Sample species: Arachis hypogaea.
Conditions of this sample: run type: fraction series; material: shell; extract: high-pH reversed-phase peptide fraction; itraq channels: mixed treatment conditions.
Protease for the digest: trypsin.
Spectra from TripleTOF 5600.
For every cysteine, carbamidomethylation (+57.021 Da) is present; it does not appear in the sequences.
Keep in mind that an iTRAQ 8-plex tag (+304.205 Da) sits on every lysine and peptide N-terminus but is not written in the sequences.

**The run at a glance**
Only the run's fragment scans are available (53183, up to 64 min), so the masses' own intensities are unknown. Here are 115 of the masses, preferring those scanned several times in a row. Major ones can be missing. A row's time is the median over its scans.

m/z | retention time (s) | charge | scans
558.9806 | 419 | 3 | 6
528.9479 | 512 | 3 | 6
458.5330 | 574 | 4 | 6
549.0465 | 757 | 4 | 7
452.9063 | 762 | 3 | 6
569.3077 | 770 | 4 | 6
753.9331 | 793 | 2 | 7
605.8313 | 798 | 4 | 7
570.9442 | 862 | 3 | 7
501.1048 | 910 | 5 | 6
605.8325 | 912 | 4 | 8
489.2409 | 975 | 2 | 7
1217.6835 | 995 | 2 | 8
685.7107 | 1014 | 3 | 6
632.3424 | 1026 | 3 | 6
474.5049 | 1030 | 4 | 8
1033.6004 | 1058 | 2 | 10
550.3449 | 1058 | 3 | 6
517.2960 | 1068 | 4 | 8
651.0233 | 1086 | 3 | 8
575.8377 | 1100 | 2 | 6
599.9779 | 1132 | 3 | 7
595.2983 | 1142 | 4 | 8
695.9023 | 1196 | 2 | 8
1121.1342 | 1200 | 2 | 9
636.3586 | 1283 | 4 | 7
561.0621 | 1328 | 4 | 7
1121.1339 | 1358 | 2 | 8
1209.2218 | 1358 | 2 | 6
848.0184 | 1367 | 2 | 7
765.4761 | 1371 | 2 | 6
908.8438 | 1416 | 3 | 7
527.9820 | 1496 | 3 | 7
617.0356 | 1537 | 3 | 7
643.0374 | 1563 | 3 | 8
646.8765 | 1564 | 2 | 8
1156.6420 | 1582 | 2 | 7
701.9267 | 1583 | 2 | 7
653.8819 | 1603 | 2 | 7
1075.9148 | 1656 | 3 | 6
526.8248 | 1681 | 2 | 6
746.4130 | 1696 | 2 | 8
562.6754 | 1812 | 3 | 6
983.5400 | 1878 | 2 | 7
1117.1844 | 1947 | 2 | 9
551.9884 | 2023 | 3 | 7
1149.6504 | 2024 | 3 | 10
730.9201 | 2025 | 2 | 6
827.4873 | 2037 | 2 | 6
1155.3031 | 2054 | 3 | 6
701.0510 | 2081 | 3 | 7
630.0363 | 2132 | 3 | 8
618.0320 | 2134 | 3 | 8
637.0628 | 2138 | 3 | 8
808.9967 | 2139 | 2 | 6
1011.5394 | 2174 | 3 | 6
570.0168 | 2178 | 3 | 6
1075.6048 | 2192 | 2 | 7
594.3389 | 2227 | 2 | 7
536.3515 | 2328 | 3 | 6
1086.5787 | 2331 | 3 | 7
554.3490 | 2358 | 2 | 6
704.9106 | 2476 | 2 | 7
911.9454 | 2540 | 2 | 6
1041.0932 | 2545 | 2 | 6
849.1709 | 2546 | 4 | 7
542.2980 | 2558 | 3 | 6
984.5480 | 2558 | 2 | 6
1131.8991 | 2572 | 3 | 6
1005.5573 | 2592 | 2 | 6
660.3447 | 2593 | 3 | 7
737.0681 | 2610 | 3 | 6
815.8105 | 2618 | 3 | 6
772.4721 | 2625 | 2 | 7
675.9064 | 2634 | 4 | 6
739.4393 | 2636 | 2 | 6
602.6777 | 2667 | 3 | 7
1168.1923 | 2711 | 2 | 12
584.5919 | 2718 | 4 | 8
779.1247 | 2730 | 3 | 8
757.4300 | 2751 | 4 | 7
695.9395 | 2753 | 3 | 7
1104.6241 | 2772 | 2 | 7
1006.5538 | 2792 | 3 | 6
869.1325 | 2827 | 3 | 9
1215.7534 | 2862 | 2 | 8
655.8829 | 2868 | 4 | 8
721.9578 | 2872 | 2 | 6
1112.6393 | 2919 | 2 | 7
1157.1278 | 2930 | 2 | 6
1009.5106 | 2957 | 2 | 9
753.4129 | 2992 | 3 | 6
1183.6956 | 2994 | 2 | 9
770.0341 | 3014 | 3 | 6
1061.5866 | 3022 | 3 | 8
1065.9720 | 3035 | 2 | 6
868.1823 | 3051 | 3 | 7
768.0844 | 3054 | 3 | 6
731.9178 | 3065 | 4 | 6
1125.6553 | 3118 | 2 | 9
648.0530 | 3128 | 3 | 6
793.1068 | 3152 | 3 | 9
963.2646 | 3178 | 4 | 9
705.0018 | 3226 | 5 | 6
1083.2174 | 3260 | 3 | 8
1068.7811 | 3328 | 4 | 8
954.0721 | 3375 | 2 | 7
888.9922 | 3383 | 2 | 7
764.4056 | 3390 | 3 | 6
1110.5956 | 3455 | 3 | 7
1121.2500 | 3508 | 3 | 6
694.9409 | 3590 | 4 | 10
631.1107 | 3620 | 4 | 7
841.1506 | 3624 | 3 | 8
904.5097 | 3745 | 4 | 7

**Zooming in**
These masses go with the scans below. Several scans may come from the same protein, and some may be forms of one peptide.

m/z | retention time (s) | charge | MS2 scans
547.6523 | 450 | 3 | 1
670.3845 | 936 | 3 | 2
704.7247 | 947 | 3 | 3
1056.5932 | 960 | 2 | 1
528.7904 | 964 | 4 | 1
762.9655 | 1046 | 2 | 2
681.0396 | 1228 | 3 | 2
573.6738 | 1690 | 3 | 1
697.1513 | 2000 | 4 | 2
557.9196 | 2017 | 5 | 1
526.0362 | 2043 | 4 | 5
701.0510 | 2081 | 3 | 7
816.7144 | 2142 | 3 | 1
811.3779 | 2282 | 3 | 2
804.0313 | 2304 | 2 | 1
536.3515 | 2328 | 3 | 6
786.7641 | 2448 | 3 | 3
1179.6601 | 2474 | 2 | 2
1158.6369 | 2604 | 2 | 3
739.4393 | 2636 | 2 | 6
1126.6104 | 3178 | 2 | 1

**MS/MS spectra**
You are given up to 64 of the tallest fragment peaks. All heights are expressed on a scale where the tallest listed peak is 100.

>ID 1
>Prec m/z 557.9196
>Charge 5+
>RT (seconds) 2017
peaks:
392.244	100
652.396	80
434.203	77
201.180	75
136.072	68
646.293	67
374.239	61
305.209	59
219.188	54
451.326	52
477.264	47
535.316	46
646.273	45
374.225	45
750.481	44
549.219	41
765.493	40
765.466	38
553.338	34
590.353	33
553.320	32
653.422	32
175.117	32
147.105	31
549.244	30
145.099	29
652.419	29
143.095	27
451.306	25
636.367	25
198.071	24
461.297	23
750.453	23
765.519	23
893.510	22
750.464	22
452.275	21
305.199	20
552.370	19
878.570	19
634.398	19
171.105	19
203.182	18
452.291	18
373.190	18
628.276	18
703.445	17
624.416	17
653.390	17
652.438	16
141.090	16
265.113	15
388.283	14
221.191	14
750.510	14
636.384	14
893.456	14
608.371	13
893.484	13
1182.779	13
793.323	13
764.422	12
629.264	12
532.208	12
Match: SPFQEYTDFLAKPTTK - 0.99
Protein: Small ribosomal subunit protein uS5 (Ahy_A02g005645, A0A445E7V8)
Fragment ions: b1 (392.24), y1 (451.33), a2 (461.30), y2 (552.37), a3 (608.37), b3 (636.37), y3-17 (636.38), y3 (653.42), y4 (750.46), b4 (764.42), b5 (893.46), y5 (1182.78)

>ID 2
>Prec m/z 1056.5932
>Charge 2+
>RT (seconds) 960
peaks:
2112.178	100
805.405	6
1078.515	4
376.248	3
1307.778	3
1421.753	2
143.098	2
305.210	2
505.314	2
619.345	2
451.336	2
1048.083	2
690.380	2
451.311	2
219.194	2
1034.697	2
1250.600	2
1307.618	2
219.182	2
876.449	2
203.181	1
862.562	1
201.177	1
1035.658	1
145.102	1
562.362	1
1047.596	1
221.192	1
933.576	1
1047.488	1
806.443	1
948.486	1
Match: AENADASDTAGLLQK - 0.99
Protein: RanBD1 domain-containing protein (Ahy_A05g021797, A0A445CYJ3)
Fragment ions: b1 (376.25), y1 (451.31), y2-17 (562.36), b3 (619.35), b4 (690.38), b5 (805.41), y5 (862.56), b6 (876.45), p-18^2 (1047.60), p-17^2 (1048.08), b8 (1078.52), b10 (1250.60), b11 (1307.62), y10 (1307.78)

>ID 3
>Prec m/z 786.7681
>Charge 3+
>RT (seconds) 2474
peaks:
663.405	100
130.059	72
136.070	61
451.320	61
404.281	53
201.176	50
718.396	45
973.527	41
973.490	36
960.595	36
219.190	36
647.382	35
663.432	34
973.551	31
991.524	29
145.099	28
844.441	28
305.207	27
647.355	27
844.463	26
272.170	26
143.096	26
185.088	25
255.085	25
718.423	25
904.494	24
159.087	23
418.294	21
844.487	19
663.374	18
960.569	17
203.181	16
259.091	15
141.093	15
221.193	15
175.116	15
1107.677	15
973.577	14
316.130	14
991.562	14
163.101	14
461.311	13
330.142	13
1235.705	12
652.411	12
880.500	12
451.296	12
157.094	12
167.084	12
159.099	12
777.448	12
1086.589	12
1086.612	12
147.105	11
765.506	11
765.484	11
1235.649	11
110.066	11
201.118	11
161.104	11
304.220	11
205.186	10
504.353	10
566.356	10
Match: VGADAWSLMYPSIPDK - 0.99
Protein: PARP-type domain-containing protein (Ahy_B03g066296, A0A445A3N7)
Fragment ions: b1 (404.28), y1 (451.32), b2 (461.31), a3 (504.35), y2 (566.36), b4 (647.36), y3 (663.41), b5 (718.40), b6 (904.49), y6 (960.57), b7-18 (973.49), b7 (991.52), b8-18 (1086.59), b9 (1235.65)

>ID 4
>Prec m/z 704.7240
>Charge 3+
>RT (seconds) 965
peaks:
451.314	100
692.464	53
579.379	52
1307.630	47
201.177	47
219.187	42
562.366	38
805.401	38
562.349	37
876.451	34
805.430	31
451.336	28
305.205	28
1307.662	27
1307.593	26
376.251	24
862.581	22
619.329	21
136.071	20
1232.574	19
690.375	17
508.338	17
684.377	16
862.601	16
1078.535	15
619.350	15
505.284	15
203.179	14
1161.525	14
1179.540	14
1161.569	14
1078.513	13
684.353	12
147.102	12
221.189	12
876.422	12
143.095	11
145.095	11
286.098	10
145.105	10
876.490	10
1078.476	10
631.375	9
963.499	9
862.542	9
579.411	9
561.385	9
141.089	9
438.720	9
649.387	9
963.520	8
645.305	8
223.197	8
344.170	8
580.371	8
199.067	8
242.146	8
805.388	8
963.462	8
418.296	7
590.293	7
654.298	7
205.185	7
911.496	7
The same neutral mass as scan 2, in a different charge state and at about the same time. Shared peaks include that scan's b1, b4, b5, b6, b8, b11, y1 and y5.
Match: AENADASDTAGLLQK - 0.99
Protein: RanBD1 domain-containing protein (Ahy_A05g021797, A0A445CYJ3)
Fragment ions: b1 (376.25), y1 (451.31), b2 (505.28), y2-17 (562.35), y2 (579.38), b3 (619.33), b4 (690.38), y3 (692.46), b5 (805.40), y5 (862.58), b6 (876.45), b7 (963.46), b8 (1078.51), b9-18 (1161.53), b9 (1179.54), b10-18 (1232.57), b11 (1307.59)

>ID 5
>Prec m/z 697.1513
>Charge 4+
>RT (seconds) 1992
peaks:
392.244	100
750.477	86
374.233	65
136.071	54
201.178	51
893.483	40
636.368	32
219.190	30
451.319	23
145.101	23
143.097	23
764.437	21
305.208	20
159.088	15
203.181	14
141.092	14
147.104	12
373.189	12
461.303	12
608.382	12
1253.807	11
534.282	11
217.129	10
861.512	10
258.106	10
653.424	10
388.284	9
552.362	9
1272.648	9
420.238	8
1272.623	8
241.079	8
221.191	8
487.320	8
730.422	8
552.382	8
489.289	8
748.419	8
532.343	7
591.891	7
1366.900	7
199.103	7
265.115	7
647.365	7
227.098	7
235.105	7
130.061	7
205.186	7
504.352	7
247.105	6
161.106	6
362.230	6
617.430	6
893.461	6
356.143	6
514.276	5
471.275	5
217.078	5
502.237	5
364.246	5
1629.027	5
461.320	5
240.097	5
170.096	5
The same neutral mass as scan 1, in a different charge state and at about the same time. The peaks in common include that scan's b1, b3, b4, b5, y1, y2, y3 and y4.
Match: SPFQEYTDFLAKPTTK - 0.99
Protein: Small ribosomal subunit protein uS5 (Ahy_A02g005645, A0A445E7V8)
Fragment ions: a1 (364.25), internal PFQ (373.19), b1 (392.24), y1 (451.32), a2 (461.30), b2 (489.29), y2 (552.36), y5^2 (591.89), a3 (608.38), internal LAK (617.43), b3 (636.37), y3 (653.42), y4 (750.48), b4 (764.44), b5 (893.46), y6 (1253.81), b8 (1272.62), y7 (1366.90)

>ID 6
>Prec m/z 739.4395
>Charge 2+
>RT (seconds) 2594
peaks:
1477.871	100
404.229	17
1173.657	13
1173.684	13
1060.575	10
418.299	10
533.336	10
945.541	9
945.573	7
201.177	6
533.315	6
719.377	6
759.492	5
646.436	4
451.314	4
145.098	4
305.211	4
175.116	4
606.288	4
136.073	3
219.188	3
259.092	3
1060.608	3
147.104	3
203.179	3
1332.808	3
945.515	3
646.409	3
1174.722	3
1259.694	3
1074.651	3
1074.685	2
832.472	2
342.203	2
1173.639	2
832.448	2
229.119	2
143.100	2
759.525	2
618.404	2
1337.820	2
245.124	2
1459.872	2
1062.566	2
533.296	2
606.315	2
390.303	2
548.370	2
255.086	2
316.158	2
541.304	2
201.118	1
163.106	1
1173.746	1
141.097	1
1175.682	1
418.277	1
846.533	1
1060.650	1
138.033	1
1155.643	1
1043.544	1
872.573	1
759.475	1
Match: LDLLLSDAASR - 0.99
Protein: Adenylosuccinate synthetase, chloroplastic (PURA, A0A444ZJY2)
Fragment ions: y1 (175.12), y2-17 (245.12), y3-17 (316.16), internal DLL (342.20), a1 (390.30), y4 (404.23), b1 (418.30), b2 (533.32), y6 (606.29), a3 (618.40), b3 (646.41), y7 (719.38), b4 (759.49), y8 (832.45), b5 (872.57), y9 (945.54), y10-17 (1043.54), y10 (1060.58), b7 (1074.65)

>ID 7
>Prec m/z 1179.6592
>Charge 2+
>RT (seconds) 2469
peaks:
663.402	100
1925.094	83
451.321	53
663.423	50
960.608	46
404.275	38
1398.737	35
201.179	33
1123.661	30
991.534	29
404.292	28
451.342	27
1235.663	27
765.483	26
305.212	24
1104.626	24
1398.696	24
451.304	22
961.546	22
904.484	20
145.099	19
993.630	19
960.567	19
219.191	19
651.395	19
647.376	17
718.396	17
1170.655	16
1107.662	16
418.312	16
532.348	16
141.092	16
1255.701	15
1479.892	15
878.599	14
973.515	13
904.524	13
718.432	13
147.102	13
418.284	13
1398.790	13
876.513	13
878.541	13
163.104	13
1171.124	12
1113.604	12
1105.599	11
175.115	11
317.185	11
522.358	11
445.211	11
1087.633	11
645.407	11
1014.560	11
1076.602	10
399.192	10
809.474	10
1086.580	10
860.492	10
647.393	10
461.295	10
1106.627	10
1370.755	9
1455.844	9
Same neutral mass as scan 3, at another charge and at about the same time. Shared peaks include scan 3's b1, b5, b6, b7, b9, y1, y3 and y6.
Match: VGADAWSLMYPSIPDK - 0.99
Protein: PARP-type domain-containing protein (Ahy_B03g066296, A0A445A3N7)
Fragment ions: cleaved tag (305.21), b1 (404.28), y1 (451.32), b2 (461.30), b3 (532.35), b4 (647.38), y3 (663.40), b5 (718.40), b6 (904.48), y6 (960.57), b7-18 (973.52), b7 (991.53), b8-18 (1086.58), y7-18 (1105.60), p-17^2 (1171.12), b9 (1235.66), b10 (1398.70)

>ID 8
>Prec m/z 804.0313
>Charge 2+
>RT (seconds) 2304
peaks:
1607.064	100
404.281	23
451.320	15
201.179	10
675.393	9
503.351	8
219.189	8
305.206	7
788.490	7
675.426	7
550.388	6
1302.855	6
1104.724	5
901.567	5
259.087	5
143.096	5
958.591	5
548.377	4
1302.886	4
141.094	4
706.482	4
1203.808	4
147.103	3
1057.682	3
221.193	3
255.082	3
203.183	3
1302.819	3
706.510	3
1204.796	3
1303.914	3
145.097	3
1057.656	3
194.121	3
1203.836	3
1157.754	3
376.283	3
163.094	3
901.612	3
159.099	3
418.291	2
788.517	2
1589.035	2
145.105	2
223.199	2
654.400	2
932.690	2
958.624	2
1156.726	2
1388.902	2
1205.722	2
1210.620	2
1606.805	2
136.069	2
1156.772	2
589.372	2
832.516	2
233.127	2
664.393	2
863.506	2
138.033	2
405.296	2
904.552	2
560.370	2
Match: VVGDLIGVVK - 0.99
Protein: Adenylosuccinate synthetase, chloroplastic (PURA, A0A444ZJY2)
Fragment ions: a1 (376.28), b1 (404.28), y1 (451.32), b2 (503.35), y2 (550.39), b3 (560.37), b4 (675.39), y4 (706.48), b5 (788.49), b6 (901.57), b7 (958.59), b8 (1057.66), b9 (1156.73)

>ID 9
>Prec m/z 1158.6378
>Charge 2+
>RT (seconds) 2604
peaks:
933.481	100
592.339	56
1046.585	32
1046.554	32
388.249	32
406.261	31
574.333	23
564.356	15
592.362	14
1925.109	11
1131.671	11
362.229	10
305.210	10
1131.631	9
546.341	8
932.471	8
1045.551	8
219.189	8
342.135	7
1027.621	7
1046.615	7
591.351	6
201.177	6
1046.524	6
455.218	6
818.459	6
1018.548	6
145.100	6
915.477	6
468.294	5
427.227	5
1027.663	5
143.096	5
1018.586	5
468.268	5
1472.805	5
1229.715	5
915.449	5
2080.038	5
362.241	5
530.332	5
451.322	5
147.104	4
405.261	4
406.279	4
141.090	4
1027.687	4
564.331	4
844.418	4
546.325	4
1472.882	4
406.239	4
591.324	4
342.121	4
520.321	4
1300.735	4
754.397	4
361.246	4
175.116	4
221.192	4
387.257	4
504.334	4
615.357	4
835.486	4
Match: YFNDATASDSQIINLALR - 0.90
Protein: isoflavone 7-O-methyltransferase (Ahy_A08g040902, A0A445C0Y9)
Fragment ions: y1 (175.12), cleaved tag (305.21), b1 (468.27), y11^2 (615.36), b4 (844.42), b5 (915.45), y9 (1027.62), y12 (1300.74), y14 (1472.81)

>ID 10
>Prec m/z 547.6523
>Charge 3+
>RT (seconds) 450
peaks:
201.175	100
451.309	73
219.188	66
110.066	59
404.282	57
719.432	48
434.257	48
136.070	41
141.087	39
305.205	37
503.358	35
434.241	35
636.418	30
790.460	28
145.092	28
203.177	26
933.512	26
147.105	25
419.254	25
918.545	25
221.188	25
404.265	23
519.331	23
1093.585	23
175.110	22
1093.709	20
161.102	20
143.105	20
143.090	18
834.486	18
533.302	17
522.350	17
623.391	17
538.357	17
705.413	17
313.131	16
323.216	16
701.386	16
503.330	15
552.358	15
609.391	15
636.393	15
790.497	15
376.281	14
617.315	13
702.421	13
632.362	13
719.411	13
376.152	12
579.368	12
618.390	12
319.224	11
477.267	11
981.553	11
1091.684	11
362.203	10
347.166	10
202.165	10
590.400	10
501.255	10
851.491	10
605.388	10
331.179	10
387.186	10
Match: VVSEAQSGGAK - 0.99
Protein: REF/SRPP-like protein (Ahy_A03g010168, A0A445DLF0)
Fragment ions: a1 (376.28), internal VSEA (387.19), b1 (404.28), y1 (451.31), b2 (503.36), y2 (522.35), y3 (579.37), y4-18 (618.39), y4 (636.39), y5-18 (705.41), b4 (719.43), b5 (790.46), y6 (851.49)

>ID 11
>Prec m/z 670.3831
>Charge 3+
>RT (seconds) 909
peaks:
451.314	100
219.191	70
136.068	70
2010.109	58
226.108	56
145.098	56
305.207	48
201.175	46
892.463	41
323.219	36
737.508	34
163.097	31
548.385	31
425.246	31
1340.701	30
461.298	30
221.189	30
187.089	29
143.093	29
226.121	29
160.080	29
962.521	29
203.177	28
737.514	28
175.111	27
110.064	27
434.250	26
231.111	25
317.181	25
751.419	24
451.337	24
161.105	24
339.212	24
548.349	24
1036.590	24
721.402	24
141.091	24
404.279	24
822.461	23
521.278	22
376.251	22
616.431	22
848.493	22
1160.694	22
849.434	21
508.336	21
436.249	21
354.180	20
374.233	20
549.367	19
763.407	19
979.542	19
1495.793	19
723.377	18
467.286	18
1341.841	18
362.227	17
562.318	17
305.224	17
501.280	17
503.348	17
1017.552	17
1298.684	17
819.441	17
Match: DIGFLEGVYPYK - 0.90
Protein: Lecithin-cholesterol acyltransferase-like (Ahy_A07g033149, A0A445C8M1)
Fragment ions: y1 (451.31), b6 (979.54), b9 (1298.68)

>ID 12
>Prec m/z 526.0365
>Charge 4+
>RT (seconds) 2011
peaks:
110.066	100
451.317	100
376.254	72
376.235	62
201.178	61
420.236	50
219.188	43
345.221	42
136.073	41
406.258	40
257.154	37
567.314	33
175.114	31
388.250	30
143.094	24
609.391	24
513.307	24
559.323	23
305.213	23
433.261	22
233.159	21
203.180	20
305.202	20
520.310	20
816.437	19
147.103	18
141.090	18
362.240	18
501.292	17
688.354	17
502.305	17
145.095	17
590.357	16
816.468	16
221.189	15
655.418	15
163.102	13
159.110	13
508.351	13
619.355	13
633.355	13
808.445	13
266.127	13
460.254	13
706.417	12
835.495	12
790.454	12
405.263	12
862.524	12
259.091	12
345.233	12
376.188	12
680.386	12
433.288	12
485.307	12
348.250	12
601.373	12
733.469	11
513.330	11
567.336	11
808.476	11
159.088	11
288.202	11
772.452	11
Match: AHLLFDFHQEVDGLR - 0.99
Protein: Adenylosuccinate synthetase, chloroplastic (PURA, A0A444ZJY2)
Fragment ions: b2^2 (257.15), y2 (288.20), cleaved tag (305.21), y3 (345.22), a1 (348.25), b1 (376.25), y4 (460.25), a2 (485.31), b6^2 (501.29), b2 (513.31), y5 (559.32), y6 (688.35), y7 (816.44)

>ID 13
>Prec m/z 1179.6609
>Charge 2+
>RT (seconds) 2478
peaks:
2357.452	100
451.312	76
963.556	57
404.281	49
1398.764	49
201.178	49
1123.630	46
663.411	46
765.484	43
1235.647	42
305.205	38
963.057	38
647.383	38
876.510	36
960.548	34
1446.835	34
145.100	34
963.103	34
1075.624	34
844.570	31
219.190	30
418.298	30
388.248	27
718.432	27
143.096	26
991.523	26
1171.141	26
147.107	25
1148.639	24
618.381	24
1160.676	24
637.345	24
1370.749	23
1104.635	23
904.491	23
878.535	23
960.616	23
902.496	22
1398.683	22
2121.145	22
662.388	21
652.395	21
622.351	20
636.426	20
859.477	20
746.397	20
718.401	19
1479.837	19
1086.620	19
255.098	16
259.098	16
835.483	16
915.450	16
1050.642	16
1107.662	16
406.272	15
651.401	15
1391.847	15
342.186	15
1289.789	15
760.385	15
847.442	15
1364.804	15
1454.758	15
Same precursor as scan 7 and at about the same time. Recurring here: scan 7's b5, b6, b7, b9, b10, y1, y3 and y6.
Match: VGADAWSLMYPSIPDK - 0.99
Protein: PARP-type domain-containing protein (Ahy_B03g066296, A0A445A3N7)
Fragment ions: b1 (404.28), y1 (451.31), y3 (663.41), b5 (718.40), y12-18^2 (847.44), b6 (904.49), y6 (960.55), b7 (991.52), y7 (1123.63), p-17^2 (1171.14), b9 (1235.65), b10 (1398.68), y10 (1454.76)

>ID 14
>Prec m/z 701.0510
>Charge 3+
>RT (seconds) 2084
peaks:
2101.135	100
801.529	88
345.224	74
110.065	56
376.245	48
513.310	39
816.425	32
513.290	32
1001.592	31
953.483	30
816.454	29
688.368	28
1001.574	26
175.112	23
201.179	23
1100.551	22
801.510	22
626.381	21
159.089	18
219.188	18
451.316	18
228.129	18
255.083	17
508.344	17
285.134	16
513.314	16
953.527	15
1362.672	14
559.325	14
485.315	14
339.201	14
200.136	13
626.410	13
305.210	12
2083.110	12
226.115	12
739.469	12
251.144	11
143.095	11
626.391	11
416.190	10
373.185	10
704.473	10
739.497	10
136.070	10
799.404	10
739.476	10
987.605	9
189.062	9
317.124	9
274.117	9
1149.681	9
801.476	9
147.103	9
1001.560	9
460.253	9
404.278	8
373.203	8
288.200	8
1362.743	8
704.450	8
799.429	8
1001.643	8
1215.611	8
Same neutral mass as scan 12, at another charge. The peaks in common include scan 12's b1, b2, y2, y3, y4, y5, y6 and y7.
Match: AHLLFDFHQEVDGLR - 0.99
Protein: Adenylosuccinate synthetase, chloroplastic (PURA, A0A444ZJY2)
Fragment ions: y2 (288.20), y3 (345.22), b1 (376.25), y4 (460.25), a2 (485.32), b2 (513.31), y5 (559.33), b3 (626.39), y6 (688.37), b4 (739.48), y7-17 (799.40), y7 (816.43), y8 (953.48), b6 (1001.57), y9 (1100.55)

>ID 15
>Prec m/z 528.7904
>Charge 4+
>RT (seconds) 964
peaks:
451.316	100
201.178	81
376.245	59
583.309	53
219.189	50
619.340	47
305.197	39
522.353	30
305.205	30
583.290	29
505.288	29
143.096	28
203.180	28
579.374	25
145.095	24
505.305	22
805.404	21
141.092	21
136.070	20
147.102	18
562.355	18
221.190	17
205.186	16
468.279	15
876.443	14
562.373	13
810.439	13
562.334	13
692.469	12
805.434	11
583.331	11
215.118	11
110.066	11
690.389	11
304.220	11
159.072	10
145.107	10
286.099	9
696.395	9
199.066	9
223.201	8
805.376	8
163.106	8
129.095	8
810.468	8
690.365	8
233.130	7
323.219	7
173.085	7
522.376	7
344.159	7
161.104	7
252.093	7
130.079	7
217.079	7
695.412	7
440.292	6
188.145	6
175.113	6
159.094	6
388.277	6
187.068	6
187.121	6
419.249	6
The same neutral mass as scan 4, in a different charge state and at about the same time. Recurring here: scan 4's b2, b3, b4, b5, b6, y1, y2 and y3.
Match: AENADASDTAGLLQK - 0.99
Protein: RanBD1 domain-containing protein (Ahy_A05g021797, A0A445CYJ3)
Fragment ions: b1 (376.25), y1 (451.32), b2 (505.29), y2-17 (562.36), y2 (579.37), b3 (619.34), b4 (690.37), y3 (692.47), b5 (805.40), b6 (876.44)

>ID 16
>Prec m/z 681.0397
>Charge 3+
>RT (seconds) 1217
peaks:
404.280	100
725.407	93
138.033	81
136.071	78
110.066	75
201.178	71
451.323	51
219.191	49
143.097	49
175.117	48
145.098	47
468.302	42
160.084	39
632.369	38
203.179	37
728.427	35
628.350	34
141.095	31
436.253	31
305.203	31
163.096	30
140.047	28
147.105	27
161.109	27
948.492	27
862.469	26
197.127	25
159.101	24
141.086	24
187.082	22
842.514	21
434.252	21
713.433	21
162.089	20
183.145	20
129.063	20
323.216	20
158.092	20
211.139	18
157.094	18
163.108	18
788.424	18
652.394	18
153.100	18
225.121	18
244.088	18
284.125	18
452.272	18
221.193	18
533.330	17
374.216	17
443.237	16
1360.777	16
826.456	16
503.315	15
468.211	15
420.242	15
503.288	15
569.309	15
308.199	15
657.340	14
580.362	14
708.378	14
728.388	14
Match: VPMPLYSSHPPLNER - 0.99
Protein: inorganic diphosphatase (Ahy_B06g082007, A0A444YMT7)
Fragment ions: y1-17 (158.09), y1 (175.12), internal PPL (308.20), b1 (404.28), y5 (628.35), b3 (632.37), y6-17 (708.38), y6 (725.41), b5 (842.51), y7 (862.47)

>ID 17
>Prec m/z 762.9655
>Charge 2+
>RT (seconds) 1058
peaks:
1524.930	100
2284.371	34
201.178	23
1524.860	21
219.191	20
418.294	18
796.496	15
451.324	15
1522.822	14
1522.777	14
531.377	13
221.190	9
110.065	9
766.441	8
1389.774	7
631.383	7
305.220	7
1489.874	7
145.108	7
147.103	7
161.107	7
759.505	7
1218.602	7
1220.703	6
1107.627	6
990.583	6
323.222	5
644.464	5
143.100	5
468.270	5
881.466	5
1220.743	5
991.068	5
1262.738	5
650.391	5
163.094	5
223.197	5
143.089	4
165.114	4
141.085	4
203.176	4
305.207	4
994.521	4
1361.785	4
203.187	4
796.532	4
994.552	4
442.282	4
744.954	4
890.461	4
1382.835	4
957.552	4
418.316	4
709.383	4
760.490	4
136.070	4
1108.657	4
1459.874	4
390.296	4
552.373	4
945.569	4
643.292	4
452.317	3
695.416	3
Match: unidentified

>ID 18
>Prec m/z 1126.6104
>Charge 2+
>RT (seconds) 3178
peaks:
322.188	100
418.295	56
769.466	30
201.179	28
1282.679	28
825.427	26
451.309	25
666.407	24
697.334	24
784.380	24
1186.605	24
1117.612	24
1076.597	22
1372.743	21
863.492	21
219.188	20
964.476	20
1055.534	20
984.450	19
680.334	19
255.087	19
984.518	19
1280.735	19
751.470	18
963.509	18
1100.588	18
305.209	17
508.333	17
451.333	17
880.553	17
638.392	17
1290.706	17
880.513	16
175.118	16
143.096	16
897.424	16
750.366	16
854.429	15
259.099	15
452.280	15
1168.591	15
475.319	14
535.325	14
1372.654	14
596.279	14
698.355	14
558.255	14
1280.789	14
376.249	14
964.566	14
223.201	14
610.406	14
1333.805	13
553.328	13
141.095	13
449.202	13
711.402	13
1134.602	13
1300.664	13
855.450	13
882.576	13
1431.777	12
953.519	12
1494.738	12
Match: LGYIEGETLFGAPYDFR - 0.99
Protein: Lecithin-cholesterol acyltransferase-like (Ahy_A07g033149, A0A445C8M1)
Fragment ions: y1 (175.12), y2 (322.19), b1 (418.30), b2 (475.32), b3 (638.39), y5 (697.33), y6-18 (750.37), b4 (751.47), b5 (880.51), y10-18 (1168.59), y10 (1186.61), y12 (1372.65)

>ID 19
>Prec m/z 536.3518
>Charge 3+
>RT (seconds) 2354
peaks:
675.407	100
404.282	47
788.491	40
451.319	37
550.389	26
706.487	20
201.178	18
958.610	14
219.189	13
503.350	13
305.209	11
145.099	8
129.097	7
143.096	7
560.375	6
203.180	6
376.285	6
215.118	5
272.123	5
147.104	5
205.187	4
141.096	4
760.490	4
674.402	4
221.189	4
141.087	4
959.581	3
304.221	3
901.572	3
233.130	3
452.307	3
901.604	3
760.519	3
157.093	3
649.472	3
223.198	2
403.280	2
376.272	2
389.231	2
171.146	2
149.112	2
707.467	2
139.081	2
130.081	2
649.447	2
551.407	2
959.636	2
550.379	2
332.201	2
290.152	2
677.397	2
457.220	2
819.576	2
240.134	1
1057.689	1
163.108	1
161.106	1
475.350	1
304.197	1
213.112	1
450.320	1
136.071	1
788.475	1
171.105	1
The same neutral mass as scan 8, at another charge. Shared peaks include scan 8's b2, b3, b4, b5, b6, y1, y2 and y4.
Match: VVGDLIGVVK - 0.99
Protein: Adenylosuccinate synthetase, chloroplastic (PURA, A0A444ZJY2)
Fragment ions: a1 (376.29), b1 (404.28), y1 (451.32), a2 (475.35), b2 (503.35), y2 (550.39), b3 (560.38), y3 (649.45), b4 (675.41), y4 (706.49), a5 (760.49), b5 (788.48), y5 (819.58), b6 (901.57)

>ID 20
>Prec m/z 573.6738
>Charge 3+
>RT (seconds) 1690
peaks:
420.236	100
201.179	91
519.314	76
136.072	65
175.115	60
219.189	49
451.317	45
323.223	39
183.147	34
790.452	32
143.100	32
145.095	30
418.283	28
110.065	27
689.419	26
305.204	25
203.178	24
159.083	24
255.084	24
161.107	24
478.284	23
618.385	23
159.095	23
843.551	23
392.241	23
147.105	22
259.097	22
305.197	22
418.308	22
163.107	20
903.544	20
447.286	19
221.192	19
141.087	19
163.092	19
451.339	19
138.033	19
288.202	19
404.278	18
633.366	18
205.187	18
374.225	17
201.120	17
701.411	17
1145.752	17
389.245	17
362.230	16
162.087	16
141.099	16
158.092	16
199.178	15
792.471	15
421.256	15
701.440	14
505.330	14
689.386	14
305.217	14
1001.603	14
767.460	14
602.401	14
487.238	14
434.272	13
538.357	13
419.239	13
Match: DVVTPLTSSNLLR - 0.99
Protein: Protein kinase domain-containing protein (Ahy_B08g094148, A0A444Y7Z9)
Fragment ions: y1-17 (158.09), y2 (288.20), a1 (392.24), b1 (420.24), b2 (519.31), b3 (618.39), y6 (689.39), b4-18 (701.41), y7 (790.45)

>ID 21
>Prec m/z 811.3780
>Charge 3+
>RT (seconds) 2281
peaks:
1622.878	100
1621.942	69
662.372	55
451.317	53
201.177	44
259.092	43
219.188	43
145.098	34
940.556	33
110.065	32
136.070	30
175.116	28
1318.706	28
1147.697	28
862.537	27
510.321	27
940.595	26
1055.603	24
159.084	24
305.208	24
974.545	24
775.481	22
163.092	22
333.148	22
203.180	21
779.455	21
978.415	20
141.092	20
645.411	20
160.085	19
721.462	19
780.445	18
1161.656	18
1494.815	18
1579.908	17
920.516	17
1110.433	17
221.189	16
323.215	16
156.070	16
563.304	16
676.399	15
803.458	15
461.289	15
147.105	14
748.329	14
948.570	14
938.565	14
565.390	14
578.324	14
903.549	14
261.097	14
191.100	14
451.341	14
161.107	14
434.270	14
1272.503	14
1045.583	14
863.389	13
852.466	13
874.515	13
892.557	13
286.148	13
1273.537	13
Match: EEVIQAWYMDDSNEDQR - 0.90
Protein: Acireductone dioxygenase (Ahy_B09g100162, A0A444XVW9)
Fragment ions: y1 (175.12), y2-17 (286.15), b2 (563.30), b3 (662.37), y6 (748.33), b6 (974.55), y10 (1272.50)

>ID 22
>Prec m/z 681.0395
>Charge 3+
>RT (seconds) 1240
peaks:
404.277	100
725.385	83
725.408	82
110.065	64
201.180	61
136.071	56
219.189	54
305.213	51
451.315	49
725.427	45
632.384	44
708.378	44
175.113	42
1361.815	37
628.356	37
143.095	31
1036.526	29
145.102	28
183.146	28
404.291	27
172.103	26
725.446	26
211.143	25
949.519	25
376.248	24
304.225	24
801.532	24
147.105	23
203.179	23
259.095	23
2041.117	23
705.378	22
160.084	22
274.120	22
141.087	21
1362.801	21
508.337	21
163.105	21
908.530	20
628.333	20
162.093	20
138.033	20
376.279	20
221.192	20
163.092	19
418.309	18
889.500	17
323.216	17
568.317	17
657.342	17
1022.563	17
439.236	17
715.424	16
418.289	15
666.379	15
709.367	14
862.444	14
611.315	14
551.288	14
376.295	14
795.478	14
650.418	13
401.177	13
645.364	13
Match: VPMPLYSSHPPLNER - 0.90
Protein: inorganic diphosphatase (Ahy_B06g082007, A0A444YMT7)
Fragment ions: a1 (376.28), y3-17 (401.18), b1 (404.28), y5-17 (611.32), y5 (628.33), y6 (725.39), y7 (862.44)

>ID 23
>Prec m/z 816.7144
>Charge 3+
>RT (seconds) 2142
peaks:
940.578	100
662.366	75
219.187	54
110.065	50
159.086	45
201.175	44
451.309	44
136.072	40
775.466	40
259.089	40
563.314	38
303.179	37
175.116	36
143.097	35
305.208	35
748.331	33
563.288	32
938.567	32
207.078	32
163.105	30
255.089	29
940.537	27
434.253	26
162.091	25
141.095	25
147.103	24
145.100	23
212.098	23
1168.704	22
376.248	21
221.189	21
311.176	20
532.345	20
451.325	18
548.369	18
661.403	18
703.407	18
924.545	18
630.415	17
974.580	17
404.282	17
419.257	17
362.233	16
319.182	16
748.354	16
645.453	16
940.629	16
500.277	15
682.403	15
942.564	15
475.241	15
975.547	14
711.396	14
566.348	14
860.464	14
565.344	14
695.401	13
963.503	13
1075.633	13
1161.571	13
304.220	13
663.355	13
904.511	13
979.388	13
Compared with scan 21, the neutral mass is about 16.01 Da heavier. Recurring here: scan 21's b3, y1 and y6.
Match: EEVIQAWYM(ox)DDSNEDQR - 0.90
Protein: Acireductone dioxygenase (Ahy_B09g100162, A0A444XVW9)
Fragment ions: y1 (175.12), y2 (303.18), b1 (434.25), b2 (563.29), b3 (662.37), y6 (748.33), b4 (775.47)

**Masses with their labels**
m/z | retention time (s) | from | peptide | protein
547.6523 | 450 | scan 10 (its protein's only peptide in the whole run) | VVSEAQSGGAK | REF/SRPP-like protein (A0A445DLF0) (rests on one peptide)
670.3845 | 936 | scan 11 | DIGFLEGVYPYK | Lecithin-cholesterol acyltransferase-like (A0A445C8M1)
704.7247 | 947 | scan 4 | AENADASDTAGLLQK | RanBD1 domain-containing protein (A0A445CYJ3)
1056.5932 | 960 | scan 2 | AENADASDTAGLLQK | RanBD1 domain-containing protein (A0A445CYJ3)
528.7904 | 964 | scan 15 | AENADASDTAGLLQK | RanBD1 domain-containing protein (A0A445CYJ3)
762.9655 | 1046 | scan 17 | unknown | -
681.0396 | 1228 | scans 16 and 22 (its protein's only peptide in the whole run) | VPMPLYSSHPPLNER | inorganic diphosphatase (A0A444YMT7) (rests on one peptide)
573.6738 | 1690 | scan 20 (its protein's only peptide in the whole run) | DVVTPLTSSNLLR | Protein kinase domain-containing protein (A0A444Y7Z9) (rests on one peptide)
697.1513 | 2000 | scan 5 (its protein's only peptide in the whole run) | SPFQEYTDFLAKPTTK | Small ribosomal subunit protein uS5 (A0A445E7V8) (rests on one peptide)
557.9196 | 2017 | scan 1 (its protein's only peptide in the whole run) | SPFQEYTDFLAKPTTK | Small ribosomal subunit protein uS5 (A0A445E7V8) (rests on one peptide)
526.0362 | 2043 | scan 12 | AHLLFDFHQEVDGLR | PURA
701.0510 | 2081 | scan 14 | AHLLFDFHQEVDGLR | PURA
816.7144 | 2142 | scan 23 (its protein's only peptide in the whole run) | EEVIQAWYM(ox)DDSNEDQR | Acireductone dioxygenase (A0A444XVW9) (rests on one peptide)
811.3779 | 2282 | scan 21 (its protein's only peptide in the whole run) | EEVIQAWYMDDSNEDQR | Acireductone dioxygenase (A0A444XVW9) (rests on one peptide)
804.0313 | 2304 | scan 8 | VVGDLIGVVK | PURA
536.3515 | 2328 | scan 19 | VVGDLIGVVK | PURA
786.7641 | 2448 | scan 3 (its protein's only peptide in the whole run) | VGADAWSLMYPSIPDK | PARP-type domain-containing protein (A0A445A3N7) (rests on one peptide)
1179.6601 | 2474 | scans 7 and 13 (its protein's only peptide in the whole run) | VGADAWSLMYPSIPDK | PARP-type domain-containing protein (A0A445A3N7) (rests on one peptide)
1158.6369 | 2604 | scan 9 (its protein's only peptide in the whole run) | YFNDATASDSQIINLALR | isoflavone 7-O-methyltransferase (A0A445C0Y9) (rests on one peptide)
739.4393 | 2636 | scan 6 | LDLLLSDAASR | PURA
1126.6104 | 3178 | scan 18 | LGYIEGETLFGAPYDFR | Lecithin-cholesterol acyltransferase-like (A0A445C8M1)

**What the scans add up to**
- Scans 6, 8, 12, 14 and 19: 3 peptides of Adenylosuccinate synthetase, chloroplastic (PURA, A0A444ZJY2). These scans cover residues 165-179, 223-233 and 319-328 of its 486 residues.
- Scans 11 and 18: 2 peptides of Lecithin-cholesterol acyltransferase-like (Ahy_A07g033149, A0A445C8M1). These scans cover residues 161-177 and 322-333 of its 454 residues.